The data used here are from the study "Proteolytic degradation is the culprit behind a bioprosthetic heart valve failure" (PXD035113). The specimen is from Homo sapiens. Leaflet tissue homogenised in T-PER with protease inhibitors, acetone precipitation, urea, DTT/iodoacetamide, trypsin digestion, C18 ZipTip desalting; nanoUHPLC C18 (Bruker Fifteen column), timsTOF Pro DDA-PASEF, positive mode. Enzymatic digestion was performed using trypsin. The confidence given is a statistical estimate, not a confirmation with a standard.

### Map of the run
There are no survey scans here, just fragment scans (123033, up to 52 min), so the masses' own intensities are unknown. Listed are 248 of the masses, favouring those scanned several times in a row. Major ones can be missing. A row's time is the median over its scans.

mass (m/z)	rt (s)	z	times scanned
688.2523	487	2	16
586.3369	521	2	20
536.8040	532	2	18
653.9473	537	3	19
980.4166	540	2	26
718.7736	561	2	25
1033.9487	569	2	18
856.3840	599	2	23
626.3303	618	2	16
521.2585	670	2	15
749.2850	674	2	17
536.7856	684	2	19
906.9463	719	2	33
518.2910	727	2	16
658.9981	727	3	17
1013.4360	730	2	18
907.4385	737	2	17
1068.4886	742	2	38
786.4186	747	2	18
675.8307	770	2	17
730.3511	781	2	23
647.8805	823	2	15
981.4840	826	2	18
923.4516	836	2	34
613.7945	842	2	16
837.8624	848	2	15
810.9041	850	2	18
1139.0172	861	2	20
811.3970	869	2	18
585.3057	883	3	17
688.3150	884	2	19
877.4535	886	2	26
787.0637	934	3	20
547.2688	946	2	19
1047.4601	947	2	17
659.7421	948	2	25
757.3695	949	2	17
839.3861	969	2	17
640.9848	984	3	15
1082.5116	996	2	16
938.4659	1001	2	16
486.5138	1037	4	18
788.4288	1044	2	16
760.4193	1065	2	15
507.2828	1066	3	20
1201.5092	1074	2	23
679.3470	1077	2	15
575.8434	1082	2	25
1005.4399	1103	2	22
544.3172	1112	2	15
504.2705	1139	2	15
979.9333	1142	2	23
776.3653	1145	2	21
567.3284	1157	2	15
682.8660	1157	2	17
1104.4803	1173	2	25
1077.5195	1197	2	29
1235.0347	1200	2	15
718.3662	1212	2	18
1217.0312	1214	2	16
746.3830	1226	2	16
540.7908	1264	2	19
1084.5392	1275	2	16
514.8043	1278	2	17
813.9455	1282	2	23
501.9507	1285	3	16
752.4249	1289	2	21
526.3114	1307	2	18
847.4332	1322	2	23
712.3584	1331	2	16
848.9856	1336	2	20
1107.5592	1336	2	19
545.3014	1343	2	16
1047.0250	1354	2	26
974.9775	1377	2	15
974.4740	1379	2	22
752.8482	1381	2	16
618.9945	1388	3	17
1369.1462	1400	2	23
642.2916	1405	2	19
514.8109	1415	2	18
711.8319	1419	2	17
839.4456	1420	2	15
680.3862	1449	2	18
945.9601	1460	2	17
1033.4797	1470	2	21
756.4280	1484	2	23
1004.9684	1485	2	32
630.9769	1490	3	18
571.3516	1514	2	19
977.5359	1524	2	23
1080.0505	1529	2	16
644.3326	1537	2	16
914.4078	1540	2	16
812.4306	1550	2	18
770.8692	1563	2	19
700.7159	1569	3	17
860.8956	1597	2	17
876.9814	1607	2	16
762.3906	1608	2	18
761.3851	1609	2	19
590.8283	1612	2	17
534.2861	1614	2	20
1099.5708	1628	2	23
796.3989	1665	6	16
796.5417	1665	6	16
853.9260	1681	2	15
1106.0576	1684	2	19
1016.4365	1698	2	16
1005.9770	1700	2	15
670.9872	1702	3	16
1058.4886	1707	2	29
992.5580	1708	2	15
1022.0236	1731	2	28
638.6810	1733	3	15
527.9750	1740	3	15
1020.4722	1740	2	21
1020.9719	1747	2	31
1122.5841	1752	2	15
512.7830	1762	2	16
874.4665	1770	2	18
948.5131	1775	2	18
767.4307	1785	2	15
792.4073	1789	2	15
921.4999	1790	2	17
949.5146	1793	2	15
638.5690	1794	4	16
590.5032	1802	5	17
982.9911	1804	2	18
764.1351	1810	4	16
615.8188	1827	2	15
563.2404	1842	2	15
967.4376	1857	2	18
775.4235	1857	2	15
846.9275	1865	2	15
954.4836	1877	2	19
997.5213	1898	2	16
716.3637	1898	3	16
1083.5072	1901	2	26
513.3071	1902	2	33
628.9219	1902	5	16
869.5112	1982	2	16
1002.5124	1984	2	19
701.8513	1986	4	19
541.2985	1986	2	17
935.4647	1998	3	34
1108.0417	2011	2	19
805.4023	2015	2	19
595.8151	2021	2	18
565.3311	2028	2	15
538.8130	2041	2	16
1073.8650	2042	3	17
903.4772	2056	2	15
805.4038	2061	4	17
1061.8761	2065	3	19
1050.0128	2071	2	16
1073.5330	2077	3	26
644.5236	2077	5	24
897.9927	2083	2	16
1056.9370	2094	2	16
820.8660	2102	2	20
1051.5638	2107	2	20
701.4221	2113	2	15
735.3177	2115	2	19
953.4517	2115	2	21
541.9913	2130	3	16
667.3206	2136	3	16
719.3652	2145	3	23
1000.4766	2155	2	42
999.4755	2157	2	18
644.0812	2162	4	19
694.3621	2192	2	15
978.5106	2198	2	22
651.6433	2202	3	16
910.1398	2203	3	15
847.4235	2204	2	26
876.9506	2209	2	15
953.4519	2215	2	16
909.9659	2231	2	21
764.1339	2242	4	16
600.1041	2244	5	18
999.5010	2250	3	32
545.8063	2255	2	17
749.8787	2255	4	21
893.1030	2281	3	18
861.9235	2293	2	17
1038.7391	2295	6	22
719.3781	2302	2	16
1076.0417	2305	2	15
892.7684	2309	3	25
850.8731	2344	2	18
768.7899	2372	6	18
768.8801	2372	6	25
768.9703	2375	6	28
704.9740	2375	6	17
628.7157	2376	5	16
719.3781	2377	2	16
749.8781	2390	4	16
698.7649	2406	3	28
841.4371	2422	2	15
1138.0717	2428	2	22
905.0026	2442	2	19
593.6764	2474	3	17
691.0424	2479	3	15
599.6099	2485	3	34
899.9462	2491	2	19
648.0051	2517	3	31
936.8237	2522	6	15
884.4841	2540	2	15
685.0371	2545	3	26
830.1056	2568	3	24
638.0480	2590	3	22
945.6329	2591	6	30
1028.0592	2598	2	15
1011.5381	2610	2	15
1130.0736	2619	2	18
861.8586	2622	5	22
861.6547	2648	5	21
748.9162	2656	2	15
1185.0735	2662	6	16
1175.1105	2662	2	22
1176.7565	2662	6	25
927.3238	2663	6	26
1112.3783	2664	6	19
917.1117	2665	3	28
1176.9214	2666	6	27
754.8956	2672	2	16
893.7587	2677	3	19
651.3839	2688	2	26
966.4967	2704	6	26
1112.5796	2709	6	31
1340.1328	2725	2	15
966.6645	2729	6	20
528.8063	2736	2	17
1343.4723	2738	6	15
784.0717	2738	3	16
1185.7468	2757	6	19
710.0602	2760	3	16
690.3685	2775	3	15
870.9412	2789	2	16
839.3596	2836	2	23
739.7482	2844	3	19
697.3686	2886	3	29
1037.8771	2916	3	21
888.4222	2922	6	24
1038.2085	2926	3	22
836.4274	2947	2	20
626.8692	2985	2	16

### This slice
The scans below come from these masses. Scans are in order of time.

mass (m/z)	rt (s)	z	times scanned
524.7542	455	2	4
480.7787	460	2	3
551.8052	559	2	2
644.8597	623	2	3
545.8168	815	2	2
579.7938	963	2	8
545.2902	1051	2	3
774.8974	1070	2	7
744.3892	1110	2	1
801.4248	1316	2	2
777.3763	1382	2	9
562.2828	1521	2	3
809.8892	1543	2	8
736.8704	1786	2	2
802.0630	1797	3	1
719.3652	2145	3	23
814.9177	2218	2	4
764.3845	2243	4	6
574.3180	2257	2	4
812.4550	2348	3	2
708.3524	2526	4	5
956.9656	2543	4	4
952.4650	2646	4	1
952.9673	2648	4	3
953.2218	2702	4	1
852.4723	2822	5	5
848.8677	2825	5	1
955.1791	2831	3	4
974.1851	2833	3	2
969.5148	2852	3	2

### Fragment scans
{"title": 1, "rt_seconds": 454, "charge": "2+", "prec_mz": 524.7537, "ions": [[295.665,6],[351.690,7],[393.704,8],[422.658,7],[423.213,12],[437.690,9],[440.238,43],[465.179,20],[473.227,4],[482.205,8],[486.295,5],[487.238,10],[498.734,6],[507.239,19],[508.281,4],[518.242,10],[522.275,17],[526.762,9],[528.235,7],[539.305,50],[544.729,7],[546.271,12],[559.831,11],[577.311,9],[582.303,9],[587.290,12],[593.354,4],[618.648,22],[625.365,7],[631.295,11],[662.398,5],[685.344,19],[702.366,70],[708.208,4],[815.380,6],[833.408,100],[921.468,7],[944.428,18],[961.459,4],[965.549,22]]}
Sequence: SQMYVQHR [99%]
Peak assignments: y6+ (833.408) | y5+ (702.366) | y4+ (539.305) | y3+ (440.238) | y5-NH3+ (685.344) | y7-NH3+ (944.428) | y4-NH3+ (522.275) | y3-NH3+ (423.213) | b7++ (437.690) | y5++ (351.690) | y7+ (961.459)

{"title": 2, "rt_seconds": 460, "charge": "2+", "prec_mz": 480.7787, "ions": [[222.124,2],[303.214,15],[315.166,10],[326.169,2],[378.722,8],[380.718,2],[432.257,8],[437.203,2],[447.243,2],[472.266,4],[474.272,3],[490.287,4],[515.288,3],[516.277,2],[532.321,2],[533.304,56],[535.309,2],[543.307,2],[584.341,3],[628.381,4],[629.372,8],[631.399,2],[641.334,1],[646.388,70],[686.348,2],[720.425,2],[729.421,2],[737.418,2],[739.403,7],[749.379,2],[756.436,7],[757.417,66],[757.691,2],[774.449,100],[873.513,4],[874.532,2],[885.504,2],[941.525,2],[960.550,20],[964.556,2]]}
Sequence: SVQLTEKR [99%]
Peak assignments: y6+ (774.449) | y5+ (646.388) | y6-NH3+ (757.417) | y4+ (533.304) | parent+ (960.550) | y2+ (303.214) | b3+ (315.166) | y6-H2O++ (378.722) | y3+ (432.257) | y6-H2O+ (756.436) | parent-NH3++ (472.266) | y7+ (873.513) | y5-H2O+ (628.381) | y4-H2O+ (515.288) | y4-NH3+ (516.277)

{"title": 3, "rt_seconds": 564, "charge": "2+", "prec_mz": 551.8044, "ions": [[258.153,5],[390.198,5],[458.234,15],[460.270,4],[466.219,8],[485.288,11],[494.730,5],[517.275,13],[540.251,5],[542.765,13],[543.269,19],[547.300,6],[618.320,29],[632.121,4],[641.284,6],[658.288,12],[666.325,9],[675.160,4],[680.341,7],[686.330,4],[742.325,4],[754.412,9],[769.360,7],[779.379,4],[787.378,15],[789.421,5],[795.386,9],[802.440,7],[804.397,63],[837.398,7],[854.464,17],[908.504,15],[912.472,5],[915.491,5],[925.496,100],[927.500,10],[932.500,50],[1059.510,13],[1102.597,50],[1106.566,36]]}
Sequence: (+57.02)-LKWTNQQK [80%]
Peak assignments: y6+ (804.397) | parent+ (1102.597) | y7+ (932.500) | y5+ (618.320) | y6-NH3+ (787.378) | y7-NH3++ (458.234) | y4+ (517.275) | b3+ (485.288)

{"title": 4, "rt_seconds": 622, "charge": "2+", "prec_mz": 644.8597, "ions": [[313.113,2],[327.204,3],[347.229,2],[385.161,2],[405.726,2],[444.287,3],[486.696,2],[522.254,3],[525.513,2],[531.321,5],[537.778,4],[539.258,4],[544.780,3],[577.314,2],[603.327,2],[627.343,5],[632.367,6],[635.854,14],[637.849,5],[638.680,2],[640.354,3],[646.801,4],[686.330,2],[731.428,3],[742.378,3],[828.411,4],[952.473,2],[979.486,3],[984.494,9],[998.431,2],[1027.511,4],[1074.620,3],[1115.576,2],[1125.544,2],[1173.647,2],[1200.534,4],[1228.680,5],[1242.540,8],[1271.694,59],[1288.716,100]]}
Sequence: QSVDKVTSPTKV [90%]
Peak assignments: parent+ (1288.716) | parent-H2O++ (635.854) | y6+ (632.367) | y5+ (531.321) | b8-NH3+ (828.411) | y4+ (444.287) | y7+ (731.428) | y3+ (347.229) | b11-H2O++ (577.314)

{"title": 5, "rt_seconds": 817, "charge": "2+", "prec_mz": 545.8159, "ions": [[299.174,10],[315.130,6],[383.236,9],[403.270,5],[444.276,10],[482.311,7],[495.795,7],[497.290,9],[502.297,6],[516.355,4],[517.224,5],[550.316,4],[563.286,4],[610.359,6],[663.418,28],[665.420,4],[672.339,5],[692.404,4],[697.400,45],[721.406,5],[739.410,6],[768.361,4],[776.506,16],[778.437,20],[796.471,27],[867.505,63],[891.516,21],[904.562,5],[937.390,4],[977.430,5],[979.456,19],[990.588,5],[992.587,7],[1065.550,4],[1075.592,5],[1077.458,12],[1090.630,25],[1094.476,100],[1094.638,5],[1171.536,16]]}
Sequence: DAQIFIQKK [45%]; alternatively DAQLFIQKK [45%]
Peak assignments, taking the likeliest candidate: y5+ (663.418) | parent+ (1090.630) | y6+ (776.506) | y7-NH3++ (444.276) | b3+ (315.130) | y3+ (403.270) | y7+ (904.562) | y4+ (516.355)

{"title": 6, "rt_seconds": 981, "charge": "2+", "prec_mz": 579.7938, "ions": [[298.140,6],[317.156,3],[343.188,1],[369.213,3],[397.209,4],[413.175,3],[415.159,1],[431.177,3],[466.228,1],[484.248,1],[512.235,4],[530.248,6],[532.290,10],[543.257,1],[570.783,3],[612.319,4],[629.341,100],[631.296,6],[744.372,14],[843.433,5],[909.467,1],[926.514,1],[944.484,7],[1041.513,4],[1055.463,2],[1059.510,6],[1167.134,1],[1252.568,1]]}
Sequence: VDTVDPPYPR [99%]
Peak assignments: y5+ (629.341) | y6+ (744.372) | y4+ (532.290) | y8+ (944.484) | y9+ (1059.510) | b3-H2O+ (298.140) | b5+ (530.248) | y7+ (843.433) | y5-NH3+ (612.319) | y9-H2O+ (1041.513) | b5-H2O+ (512.235) | b4-H2O+ (397.209) | internal DTVD (431.177) | parent-H2O++ (570.783)

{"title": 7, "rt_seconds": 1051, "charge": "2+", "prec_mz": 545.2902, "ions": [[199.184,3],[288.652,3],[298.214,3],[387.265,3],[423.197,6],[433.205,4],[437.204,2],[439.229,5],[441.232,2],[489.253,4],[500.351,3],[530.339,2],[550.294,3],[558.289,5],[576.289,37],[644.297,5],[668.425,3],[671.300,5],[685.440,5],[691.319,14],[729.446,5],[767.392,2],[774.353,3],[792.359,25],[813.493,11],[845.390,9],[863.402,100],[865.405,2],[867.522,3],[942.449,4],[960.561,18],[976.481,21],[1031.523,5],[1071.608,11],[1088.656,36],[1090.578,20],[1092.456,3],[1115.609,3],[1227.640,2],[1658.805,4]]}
Sequence: IIATDHTYR [99%]
Peak assignments: y7+ (863.402) | y4+ (576.289) | y6+ (792.359) | y8+ (976.481) | y5+ (691.319) | y7-H2O+ (845.390) | y7-H2O++ (423.197) | y3+ (439.229) | y4-H2O+ (558.289) | a2+ (199.184) | y4++ (288.652) | y6-H2O+ (774.353) | b3+ (298.214)

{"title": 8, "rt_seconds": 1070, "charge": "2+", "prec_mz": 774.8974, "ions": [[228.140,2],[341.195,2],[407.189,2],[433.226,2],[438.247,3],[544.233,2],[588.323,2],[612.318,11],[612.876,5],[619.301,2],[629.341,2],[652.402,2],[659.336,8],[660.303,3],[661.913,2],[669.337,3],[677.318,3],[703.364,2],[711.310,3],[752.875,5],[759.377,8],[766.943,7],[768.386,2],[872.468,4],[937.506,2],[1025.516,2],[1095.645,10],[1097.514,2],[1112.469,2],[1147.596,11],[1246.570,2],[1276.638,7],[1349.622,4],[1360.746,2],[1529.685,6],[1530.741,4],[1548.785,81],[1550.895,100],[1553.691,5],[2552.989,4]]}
Sequence: (+57.02)-SKEFQLFSSPHGK [55%]; alternatively SK(+57.02)EFQLFSSPHGK [15%]
Peak assignments, taking the likeliest candidate: parent+ (1548.785) | y10+ (1147.596) | y6+ (612.318) | y7+ (759.377) | y11+ (1276.638) | y8+ (872.468) | b5-NH3+ (660.303) | y4+ (438.247) | y3+ (341.195)

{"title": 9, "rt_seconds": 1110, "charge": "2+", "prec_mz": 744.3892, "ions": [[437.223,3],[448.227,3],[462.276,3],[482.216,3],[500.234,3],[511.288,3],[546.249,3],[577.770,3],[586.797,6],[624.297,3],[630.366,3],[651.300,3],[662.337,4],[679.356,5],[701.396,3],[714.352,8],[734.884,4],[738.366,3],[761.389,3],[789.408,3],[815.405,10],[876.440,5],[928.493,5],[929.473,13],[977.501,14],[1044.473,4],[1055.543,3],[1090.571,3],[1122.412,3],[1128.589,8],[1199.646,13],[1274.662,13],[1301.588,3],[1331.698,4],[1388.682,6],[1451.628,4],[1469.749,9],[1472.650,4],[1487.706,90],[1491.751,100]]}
Sequence: VGGPSLTSDLQAQSK [90%]
Peak assignments: y9+ (977.501) | y12+ (1274.662) | y14+ (1388.682) | y8+ (876.440) | y13+ (1331.698) | y10+ (1090.571) | y7+ (789.408) | b11+ (1055.543) | b6+ (511.288)

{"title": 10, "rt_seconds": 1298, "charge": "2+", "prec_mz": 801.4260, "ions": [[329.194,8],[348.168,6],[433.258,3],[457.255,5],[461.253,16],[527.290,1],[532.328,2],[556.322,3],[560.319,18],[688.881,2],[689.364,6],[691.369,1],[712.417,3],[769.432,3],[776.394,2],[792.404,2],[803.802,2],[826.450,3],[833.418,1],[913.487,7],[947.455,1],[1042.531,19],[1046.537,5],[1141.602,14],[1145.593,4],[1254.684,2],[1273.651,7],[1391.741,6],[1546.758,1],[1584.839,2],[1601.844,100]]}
Sequence: RLEQELC(+57.02)QLEKR [25%]
Peak assignments: parent+ (1601.844) | b6+ (769.432) | parent-H2O++ (792.404) | y6+ (833.418) | b4+ (527.290)

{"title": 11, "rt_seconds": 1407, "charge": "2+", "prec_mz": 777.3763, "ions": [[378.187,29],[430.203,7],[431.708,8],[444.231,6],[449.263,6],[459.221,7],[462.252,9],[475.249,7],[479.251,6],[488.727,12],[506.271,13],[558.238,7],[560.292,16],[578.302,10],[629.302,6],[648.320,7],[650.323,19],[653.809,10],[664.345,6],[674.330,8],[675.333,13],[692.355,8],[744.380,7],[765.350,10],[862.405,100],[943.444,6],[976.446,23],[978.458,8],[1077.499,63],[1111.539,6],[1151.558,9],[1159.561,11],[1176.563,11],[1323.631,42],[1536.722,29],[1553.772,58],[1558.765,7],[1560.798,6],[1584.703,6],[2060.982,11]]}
Sequence: MVFVTNPDGSPAYR [99%]
Peak assignments: y8+ (862.405) | y10+ (1077.499) | y12+ (1323.631) | b3+ (378.187) | y9+ (976.446) | y6+ (650.323) | b5-H2O+ (560.292) | y4+ (506.271) | y9++ (488.727) | y11+ (1176.563) | y7+ (765.350) | y12-NH3++ (653.809) | b5+ (578.302) | y8++ (431.708) | b6-H2O+ (674.330) | b9-H2O+ (943.444)

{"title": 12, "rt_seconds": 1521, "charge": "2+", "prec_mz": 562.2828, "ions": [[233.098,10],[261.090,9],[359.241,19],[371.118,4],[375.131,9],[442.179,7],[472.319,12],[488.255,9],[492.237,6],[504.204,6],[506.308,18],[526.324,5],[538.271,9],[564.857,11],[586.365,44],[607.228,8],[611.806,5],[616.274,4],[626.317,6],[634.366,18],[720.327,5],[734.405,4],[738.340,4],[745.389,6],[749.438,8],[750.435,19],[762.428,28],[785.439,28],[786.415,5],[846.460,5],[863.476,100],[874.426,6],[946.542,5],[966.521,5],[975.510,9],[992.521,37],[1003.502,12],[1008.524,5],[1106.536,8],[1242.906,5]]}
Sequence: MENYNIALR [99%]
Peak assignments: y7+ (863.476) | y5+ (586.365) | y8+ (992.521) | y3+ (359.241) | y4+ (472.319) | a2+ (233.098) | y8-NH3++ (488.255) | b2+ (261.090) | b3+ (375.131) | y6+ (749.438) | y7-NH3+ (846.460)

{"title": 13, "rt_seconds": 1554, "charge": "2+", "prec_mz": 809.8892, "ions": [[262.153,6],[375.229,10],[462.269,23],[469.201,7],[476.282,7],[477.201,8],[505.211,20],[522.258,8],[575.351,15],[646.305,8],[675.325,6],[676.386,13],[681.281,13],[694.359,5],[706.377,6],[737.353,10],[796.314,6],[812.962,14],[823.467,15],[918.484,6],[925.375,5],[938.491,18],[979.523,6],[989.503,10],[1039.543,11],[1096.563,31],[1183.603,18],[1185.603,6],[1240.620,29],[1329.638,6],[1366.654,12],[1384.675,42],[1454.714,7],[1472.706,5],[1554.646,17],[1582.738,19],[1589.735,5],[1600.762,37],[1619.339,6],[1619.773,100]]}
Sequence: no confident match

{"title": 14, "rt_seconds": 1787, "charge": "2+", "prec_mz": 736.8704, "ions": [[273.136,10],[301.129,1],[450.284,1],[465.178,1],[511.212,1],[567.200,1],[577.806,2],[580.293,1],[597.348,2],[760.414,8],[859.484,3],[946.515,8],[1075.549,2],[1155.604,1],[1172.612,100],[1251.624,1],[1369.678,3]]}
Sequence: NWPESVYFFKR [99%]
Peak assignments: y9+ (1172.612) | a2+ (273.136) | y7+ (946.515) | y5+ (760.414) | y6+ (859.484) | y8+ (1075.549) | y9-H2O++ (577.806) | y4+ (597.348) | b2+ (301.129) | y3+ (450.284)

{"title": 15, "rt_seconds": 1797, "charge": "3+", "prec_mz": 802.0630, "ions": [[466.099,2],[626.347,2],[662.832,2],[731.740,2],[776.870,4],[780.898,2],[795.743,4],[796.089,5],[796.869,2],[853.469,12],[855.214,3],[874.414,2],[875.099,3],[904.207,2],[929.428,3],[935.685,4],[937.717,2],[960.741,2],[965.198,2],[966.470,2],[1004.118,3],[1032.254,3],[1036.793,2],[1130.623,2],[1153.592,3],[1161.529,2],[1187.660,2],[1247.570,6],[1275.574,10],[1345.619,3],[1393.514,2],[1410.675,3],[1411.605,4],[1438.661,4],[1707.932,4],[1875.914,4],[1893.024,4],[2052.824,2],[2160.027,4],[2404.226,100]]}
Sequence: FTREPQDTYHYLPFSLPHR [60%]
Peak assignments: y7+ (853.469) | b10+ (1275.574) | b11+ (1438.661) | b7+ (874.414)

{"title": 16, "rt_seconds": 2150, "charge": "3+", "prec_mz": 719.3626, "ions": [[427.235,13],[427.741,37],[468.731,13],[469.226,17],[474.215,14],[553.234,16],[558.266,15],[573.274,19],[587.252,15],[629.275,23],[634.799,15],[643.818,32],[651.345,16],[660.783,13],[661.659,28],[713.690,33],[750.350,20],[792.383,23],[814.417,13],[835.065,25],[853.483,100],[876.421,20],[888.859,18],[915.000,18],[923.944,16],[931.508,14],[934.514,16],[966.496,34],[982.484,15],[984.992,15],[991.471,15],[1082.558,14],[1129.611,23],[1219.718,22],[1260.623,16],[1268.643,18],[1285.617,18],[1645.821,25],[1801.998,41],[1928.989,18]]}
Sequence: unknown

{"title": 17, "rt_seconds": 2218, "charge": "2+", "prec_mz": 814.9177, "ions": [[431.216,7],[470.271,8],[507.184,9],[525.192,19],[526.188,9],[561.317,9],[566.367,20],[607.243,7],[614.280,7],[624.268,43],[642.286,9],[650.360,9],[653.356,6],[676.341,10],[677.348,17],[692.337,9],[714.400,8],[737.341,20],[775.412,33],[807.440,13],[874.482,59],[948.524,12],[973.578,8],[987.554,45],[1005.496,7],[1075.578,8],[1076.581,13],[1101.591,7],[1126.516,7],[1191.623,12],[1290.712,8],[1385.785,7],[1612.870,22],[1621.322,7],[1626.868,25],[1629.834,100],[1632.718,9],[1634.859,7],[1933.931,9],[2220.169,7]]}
Sequence: EPDSNVIVVDWLSR [90%]
Peak assignments: y7+ (874.482) | y8+ (987.554) | b6-H2O+ (624.268) | y6+ (775.412) | b7-H2O+ (737.341) | b5-H2O+ (525.192) | y5+ (676.341) | y4+ (561.317)

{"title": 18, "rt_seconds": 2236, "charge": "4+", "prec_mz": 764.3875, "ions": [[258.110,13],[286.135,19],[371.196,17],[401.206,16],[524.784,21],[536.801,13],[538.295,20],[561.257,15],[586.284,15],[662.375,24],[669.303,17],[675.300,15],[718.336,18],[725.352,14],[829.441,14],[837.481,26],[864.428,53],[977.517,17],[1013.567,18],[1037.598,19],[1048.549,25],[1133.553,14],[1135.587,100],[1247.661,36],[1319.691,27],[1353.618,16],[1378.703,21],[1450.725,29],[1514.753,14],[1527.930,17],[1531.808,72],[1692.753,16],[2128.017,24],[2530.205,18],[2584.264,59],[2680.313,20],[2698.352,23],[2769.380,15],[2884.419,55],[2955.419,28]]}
Sequence: none found

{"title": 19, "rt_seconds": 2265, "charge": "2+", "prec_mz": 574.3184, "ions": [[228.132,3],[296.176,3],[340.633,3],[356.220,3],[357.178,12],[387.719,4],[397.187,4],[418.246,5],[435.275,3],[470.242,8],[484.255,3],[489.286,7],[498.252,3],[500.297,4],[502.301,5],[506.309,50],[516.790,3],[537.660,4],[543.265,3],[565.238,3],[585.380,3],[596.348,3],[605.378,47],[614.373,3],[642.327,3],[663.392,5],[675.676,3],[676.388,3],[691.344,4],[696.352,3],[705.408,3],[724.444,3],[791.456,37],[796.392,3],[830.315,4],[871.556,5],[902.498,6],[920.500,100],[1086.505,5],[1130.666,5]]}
Sequence: (+43.01)-ALEWLGFIR [85%]
Peak assignments: y7+ (920.500) | y5+ (605.378) | y6+ (791.456) | b3+ (357.178) | y7-H2O+ (902.498) | y3-NH3+ (418.246) | y6-NH3++ (387.719) | b4+ (543.265) | b2+ (228.132) | y3+ (435.275)

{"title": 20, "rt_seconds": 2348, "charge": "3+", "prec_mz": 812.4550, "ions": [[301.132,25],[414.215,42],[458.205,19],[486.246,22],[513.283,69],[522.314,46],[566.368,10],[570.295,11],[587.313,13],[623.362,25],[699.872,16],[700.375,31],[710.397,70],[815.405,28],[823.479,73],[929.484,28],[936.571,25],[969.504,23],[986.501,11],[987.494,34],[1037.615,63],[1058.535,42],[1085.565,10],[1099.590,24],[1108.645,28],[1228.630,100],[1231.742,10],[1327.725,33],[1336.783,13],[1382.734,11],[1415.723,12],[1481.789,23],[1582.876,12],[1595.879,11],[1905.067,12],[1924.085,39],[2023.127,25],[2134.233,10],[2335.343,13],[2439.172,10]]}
Sequence: YHIVPFTQLEVATLISTPHIR [99%]
Peak assignments: b10+ (1228.630) | y7+ (823.479) | y6+ (710.397) | b4+ (513.283) | y9+ (1037.615) | y4+ (522.314) | b3+ (414.215) | b11+ (1327.725) | y10+ (1108.645) | y5+ (623.362) | y8+ (936.571) | b2+ (301.132) | b9+ (1099.590) | b13-H2O+ (1481.789) | b12++ (699.872) | y12+ (1336.783) | y17-H2O+ (1905.067) | b8+ (986.501)

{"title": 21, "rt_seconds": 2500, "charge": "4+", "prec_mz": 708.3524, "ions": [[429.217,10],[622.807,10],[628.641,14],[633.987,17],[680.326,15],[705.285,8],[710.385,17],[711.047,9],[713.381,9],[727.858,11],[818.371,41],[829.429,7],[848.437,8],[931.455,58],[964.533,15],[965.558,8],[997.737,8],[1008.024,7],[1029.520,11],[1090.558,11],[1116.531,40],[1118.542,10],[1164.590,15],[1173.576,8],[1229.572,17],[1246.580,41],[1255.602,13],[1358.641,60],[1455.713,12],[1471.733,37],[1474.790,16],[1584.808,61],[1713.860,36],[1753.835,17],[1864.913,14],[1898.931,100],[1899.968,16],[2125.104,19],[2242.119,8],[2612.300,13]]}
Sequence: SMGGKEDLIWELLNQAQEH(+57.02)FGKDK [15%]; alternatively SMGGKEDLIWELLNQAQEHFGK(+57.02)DK [10%]; alternatively SMGGKEDLIWELLNQAQE(+57.02)HFGKDK [5%]
Peak assignments, taking the likeliest candidate: y13+ (1584.808) | y11+ (1358.641) | b9+ (931.455) | b11+ (1246.580) | b8+ (818.371) | y9+ (1116.531) | y12+ (1471.733) | y14+ (1713.860) | y15+++ (633.987) | b11-NH3+ (1229.572) | y15+ (1899.968) | b12++ (680.326) | y22+ (2612.300) | b13-NH3+ (1455.713) | b13-H2O++ (727.858) | y10++ (622.807) | b7+ (705.285) | y14-H2O++ (848.437)

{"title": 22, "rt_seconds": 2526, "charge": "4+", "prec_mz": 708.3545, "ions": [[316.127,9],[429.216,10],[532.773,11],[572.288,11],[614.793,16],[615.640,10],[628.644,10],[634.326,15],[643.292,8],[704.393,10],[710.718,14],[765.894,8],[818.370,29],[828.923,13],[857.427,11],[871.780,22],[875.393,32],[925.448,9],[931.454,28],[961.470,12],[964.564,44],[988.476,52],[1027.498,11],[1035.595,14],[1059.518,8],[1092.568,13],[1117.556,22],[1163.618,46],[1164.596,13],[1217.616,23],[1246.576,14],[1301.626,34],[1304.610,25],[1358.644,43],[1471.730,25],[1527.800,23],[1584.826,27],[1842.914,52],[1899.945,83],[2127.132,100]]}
Sequence: no peptide assigned

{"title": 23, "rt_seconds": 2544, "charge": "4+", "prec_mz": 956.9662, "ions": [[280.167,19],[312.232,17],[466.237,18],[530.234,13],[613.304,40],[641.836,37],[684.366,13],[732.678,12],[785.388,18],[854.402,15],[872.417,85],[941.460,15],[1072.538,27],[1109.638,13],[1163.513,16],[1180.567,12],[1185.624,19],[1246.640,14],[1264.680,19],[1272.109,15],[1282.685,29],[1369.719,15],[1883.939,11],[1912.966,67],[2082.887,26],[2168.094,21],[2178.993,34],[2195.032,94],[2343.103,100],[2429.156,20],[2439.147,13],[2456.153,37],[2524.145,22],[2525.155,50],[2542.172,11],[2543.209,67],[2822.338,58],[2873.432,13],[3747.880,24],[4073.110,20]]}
Sequence: FATTFYQHLADSKNDNDNIFLSPLSISTAFAM(+15.99)TK [90%]
Peak assignments: b20+ (2343.103) | y8+ (872.417) | b22+ (2543.209) | b25-H2O+ (2822.338) | b22-H2O+ (2525.155) | y5+ (613.304) | y12++ (641.836) | b21+ (2456.153) | b19-NH3+ (2178.993) | y12+ (1282.685) | y10+ (1072.538) | b18+ (2082.887) | y11+ (1185.624) | y12-H2O+ (1264.680) | y7+ (785.388) | y4+ (466.237) | b20-NH3++ (1163.513) | y13+ (1369.719) | y8-H2O+ (854.402) | b22++ (1272.109) | b21-NH3+ (2439.147) | b19+++ (732.678) | b10+ (1180.567)

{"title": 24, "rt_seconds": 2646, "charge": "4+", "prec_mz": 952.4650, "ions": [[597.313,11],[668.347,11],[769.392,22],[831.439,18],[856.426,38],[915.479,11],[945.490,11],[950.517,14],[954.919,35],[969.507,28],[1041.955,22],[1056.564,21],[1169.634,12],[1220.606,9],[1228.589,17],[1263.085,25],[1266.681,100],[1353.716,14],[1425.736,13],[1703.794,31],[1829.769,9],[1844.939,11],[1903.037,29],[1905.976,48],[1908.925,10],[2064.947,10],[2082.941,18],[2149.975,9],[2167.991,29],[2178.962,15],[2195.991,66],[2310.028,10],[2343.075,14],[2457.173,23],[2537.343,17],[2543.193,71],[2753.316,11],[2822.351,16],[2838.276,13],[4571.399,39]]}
Sequence: no reliable match

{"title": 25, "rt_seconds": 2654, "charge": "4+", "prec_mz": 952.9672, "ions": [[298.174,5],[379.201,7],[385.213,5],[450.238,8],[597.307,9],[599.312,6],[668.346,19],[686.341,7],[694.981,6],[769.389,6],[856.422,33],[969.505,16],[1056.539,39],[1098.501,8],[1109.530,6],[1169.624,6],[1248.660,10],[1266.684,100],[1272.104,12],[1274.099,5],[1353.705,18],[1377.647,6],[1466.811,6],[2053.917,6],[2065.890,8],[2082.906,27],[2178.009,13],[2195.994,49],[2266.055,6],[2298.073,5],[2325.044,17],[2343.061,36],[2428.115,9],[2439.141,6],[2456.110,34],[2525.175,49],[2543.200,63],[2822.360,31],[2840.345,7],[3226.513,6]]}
Against scan 23, this peptide measures about 16.00 Da lighter. The peaks in common include scan 23's b18+, b20+, b22+ and b22++. Moved by the same mass: scan 23's y4+ to 450.238, y5+ to 597.307, y7+ to 769.389, y8+ to 856.422, y10+ to 1056.539.
Sequence: FATTFYQHLADSKNDNDNIFLSPLSISTAFAMTK [90%]
Peak assignments: y12+ (1266.684) | b22+ (2543.200) | b19+ (2195.994) | b22-H2O+ (2525.175) | y10+ (1056.539) | b20+ (2343.061) | y8+ (856.422) | b25-H2O+ (2822.360) | b18+ (2082.906) | y6+ (668.346) | y13+ (1353.705) | b20-H2O+ (2325.044) | y9+ (969.505) | b19-H2O+ (2178.009) | b22++ (1272.104) | y12-H2O+ (1248.660) | y5+ (597.307) | b19++ (1098.501) | b18-NH3+ (2065.890) | y4+ (450.238) | y3+ (379.201) | b25+ (2840.345) | y7+ (769.389) | b9+ (1109.530) | b21-NH3+ (2439.141) | y11+ (1169.624) | b18+++ (694.981) | internal LSP (298.174)

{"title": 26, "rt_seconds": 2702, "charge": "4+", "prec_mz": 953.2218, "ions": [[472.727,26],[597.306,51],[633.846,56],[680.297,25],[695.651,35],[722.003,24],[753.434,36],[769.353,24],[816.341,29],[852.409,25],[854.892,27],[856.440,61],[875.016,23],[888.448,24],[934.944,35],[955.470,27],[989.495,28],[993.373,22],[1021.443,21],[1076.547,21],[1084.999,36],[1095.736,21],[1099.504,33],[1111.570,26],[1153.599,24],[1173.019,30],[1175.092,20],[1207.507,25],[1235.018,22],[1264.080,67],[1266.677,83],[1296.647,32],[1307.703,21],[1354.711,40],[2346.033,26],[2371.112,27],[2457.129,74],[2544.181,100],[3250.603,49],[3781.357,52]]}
Sequence: FATTFYQHLADSKNDNDNIFLSPLSISTAFAMTK at M+1 [50%]
Peak assignments: y12+ (1266.677) | y8+ (856.440) | y12++ (633.846) | y5+ (597.306)

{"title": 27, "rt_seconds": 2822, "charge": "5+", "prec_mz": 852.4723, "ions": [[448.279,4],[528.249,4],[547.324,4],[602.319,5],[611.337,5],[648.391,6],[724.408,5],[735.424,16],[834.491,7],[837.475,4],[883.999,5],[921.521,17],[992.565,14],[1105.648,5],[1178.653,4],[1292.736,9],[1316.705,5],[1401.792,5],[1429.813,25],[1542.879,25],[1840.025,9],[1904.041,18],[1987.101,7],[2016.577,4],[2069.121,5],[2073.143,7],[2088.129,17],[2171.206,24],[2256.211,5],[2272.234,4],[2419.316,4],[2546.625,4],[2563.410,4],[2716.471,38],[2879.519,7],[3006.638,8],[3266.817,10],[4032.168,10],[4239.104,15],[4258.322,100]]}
Sequence: LLSHC(+57.02)LLVTLAAHLPAEFTPAVHASLDKFLASVSTVLTSK [99%]
Peak assignments: parent+ (4258.322) | y26+ (2716.471) | b13+ (1429.813) | b14+ (1542.879) | y21+ (2171.206) | y18+ (1904.041) | b19+ (2088.129) | y9+ (921.521) | y7+ (735.424) | y10+ (992.565) | y38+ (4032.168) | b30+ (3266.817) | b12+ (1292.736) | b17+ (1840.025) | b28+ (3006.638) | y8+ (834.491) | y39++ (2073.143) | b18+ (1987.101) | y6+ (648.391) | y11+ (1105.648) | b25-H2O++ (1316.705) | b21+ (2256.211) | y17++ (883.999) | y21+++ (724.408) | b24+ (2563.410) | y22+ (2272.234) | y23+ (2419.316) | y4+ (448.279) | b7+ (837.475) | b15+++ (547.324) | y38++ (2016.577)

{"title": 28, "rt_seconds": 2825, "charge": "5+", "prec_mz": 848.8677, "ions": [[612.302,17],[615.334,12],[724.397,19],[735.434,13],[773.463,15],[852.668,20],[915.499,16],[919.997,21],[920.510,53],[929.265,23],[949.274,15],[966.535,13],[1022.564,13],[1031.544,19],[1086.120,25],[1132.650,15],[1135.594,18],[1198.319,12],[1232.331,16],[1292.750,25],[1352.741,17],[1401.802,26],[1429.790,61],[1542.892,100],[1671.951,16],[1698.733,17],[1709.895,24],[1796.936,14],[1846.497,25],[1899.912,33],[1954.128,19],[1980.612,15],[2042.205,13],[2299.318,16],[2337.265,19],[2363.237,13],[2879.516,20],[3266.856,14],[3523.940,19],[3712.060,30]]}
Sequence: LLSHC(+57.02)LLVTLAAHLPAEFT(-18.01)PAVHASLDKFLASVSTVLTSK [30%]
Peak assignments: b14+ (1542.892) | b13+ (1429.790) | b17++ (920.510) | a13+ (1401.802) | y21++ (1086.120) | b12+ (1292.750) | y21+++ (724.397) | b22+ (2337.265) | b10-H2O+ (1132.650) | b34++ (1796.936) | y7+ (735.434) | b34+++ (1198.319)

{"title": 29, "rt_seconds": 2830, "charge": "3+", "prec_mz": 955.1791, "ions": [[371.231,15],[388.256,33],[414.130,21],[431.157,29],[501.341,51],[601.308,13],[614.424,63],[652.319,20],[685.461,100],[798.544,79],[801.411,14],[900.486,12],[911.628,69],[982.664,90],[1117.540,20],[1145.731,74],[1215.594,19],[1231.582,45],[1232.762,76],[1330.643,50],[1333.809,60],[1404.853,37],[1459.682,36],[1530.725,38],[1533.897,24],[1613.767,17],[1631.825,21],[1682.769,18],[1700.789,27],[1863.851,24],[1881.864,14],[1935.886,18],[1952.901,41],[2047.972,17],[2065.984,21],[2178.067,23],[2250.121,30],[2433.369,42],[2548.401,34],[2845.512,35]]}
Sequence: WEDPGKQLYNVEATSYALLALLQLK [99%]
Peak assignments: y6+ (685.461) | y9+ (982.664) | y7+ (798.544) | y11+ (1232.762) | y10+ (1145.731) | y8+ (911.628) | y5+ (614.424) | y12+ (1333.809) | y4+ (501.341) | b11+ (1330.643) | b10+ (1231.582) | y22+ (2433.369) | b17+ (1952.901) | b13+ (1530.725) | y13+ (1404.853) | b12+ (1459.682) | y23+ (2548.401) | y3+ (388.256) | b20+ (2250.121) | b3+ (431.157) | b15-H2O+ (1700.789) | b16-H2O+ (1863.851) | y14+ (1533.897) | b18+ (2065.984) | b9+ (1117.540) | b17-NH3+ (1935.886) | b18-H2O+ (2047.972) | b14-H2O+ (1613.767) | y3-NH3+ (371.231) | b16+ (1881.864)

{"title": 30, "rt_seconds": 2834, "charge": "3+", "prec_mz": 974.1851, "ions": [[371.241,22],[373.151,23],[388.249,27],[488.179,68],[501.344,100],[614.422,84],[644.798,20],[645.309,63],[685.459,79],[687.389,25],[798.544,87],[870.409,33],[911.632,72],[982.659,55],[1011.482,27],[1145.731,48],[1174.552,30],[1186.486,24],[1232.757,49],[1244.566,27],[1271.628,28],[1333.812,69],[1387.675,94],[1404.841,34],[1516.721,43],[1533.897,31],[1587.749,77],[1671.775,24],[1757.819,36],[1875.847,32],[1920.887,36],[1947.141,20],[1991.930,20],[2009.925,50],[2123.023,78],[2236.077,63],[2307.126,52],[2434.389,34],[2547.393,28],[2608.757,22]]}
Sequence: WE(+57.02)DPGKQLYNVEATSYALLALLQLK [35%]; alternatively (+57.02)-WEDPGKQLYNVEATSYALLALLQLK [25%]
Peak assignments, taking the likeliest candidate: y4+ (501.344) | b11+ (1387.675) | y7+ (798.544) | y5+ (614.422) | y6+ (685.459) | b18+ (2123.023) | b13+ (1587.749) | y8+ (911.632) | y12+ (1333.812) | b3+ (488.179) | b19+ (2236.077) | y9+ (982.659) | b20+ (2307.126) | b17+ (2009.925) | y11+ (1232.757) | y10+ (1145.731) | b12+ (1516.721) | b15-H2O+ (1757.819) | b16-H2O+ (1920.887) | y13+ (1404.841) | y14+ (1533.897) | b9+ (1174.552) | y3+ (388.249) | b8+ (1011.482) | b14-NH3+ (1671.775) | b2+ (373.151) | b17-H2O+ (1991.930) | b10++ (644.798)

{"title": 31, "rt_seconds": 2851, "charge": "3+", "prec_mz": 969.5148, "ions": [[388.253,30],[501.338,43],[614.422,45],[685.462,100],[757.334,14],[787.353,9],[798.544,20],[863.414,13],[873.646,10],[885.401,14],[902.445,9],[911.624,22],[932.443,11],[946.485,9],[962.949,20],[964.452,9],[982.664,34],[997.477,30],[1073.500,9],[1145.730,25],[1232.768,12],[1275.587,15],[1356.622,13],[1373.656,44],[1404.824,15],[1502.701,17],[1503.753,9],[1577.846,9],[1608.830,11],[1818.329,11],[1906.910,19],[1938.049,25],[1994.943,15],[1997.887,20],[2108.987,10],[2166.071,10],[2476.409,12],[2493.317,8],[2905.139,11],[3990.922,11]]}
Against scan 29, this peptide measures about 43.01 Da heavier. Shared peaks include scan 29's y5+, y6+, y7+, y8+, y9+, y10+, y11+ and y13+. Moved by the same mass: that scan's b11+ to 1373.656, b12+ to 1502.701, b18+ to 2108.987.
Sequence: (+43.01)-WEDPGKQLYNVEATSYALLALLQLK [65%]; alternatively WEDPGK(+43.01)QLYNVEATSYALLALLQLK [15%]
Peak assignments, taking the likeliest candidate: y6+ (685.462) | y5+ (614.422) | b11+ (1373.656) | y4+ (501.338) | y9+ (982.664) | b8+ (997.477) | y3+ (388.253) | y10+ (1145.730) | y8+ (911.624) | b16++ (962.949) | y7+ (798.544) | b12+ (1502.701) | y13+ (1404.824) | b11-NH3+ (1356.622) | y11+ (1232.768) | b18+ (2108.987) | b13++ (787.353)

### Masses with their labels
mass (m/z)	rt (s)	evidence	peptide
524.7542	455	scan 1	SQMYVQHR
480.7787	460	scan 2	SVQLTEKR
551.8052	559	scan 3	(+57.02)-LKWTNQQK (uncertain)
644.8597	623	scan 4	QSVDKVTSPTKV
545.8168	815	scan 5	DAQIFIQKK (I or L uncertain)
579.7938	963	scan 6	VDTVDPPYPR
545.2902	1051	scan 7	IIATDHTYR
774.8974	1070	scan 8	(+57.02)-SKEFQLFSSPHGK (uncertain)
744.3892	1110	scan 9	VGGPSLTSDLQAQSK
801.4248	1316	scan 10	RLEQELC(+57.02)QLEKR (only a guess)
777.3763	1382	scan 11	MVFVTNPDGSPAYR
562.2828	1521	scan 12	MENYNIALR
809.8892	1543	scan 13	not assigned
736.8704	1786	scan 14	NWPESVYFFKR
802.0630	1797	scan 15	FTREPQDTYHYLPFSLPHR (uncertain)
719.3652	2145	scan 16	not assigned
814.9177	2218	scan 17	EPDSNVIVVDWLSR
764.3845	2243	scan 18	not assigned
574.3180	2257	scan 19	(+43.01)-ALEWLGFIR
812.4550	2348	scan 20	YHIVPFTQLEVATLISTPHIR
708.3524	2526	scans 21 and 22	SMGGKEDLIWELLNQAQEH(+57.02)FGKDK (only a guess)
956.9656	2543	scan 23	FATTFYQHLADSKNDNDNIFLSPLSISTAFAM(+15.99)TK
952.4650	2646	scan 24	not assigned
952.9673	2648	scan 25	FATTFYQHLADSKNDNDNIFLSPLSISTAFAMTK
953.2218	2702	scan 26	FATTFYQHLADSKNDNDNIFLSPLSISTAFAMTK at M+1 (uncertain)
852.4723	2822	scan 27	LLSHC(+57.02)LLVTLAAHLPAEFTPAVHASLDKFLASVSTVLTSK
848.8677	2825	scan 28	LLSHC(+57.02)LLVTLAAHLPAEFT(-18.01)PAVHASLDKFLASVSTVLTSK (only a guess)
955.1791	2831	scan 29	WEDPGKQLYNVEATSYALLALLQLK
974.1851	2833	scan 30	WE(+57.02)DPGKQLYNVEATSYALLALLQLK (only a guess)
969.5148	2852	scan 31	(+43.01)-WEDPGKQLYNVEATSYALLALLQLK (uncertain)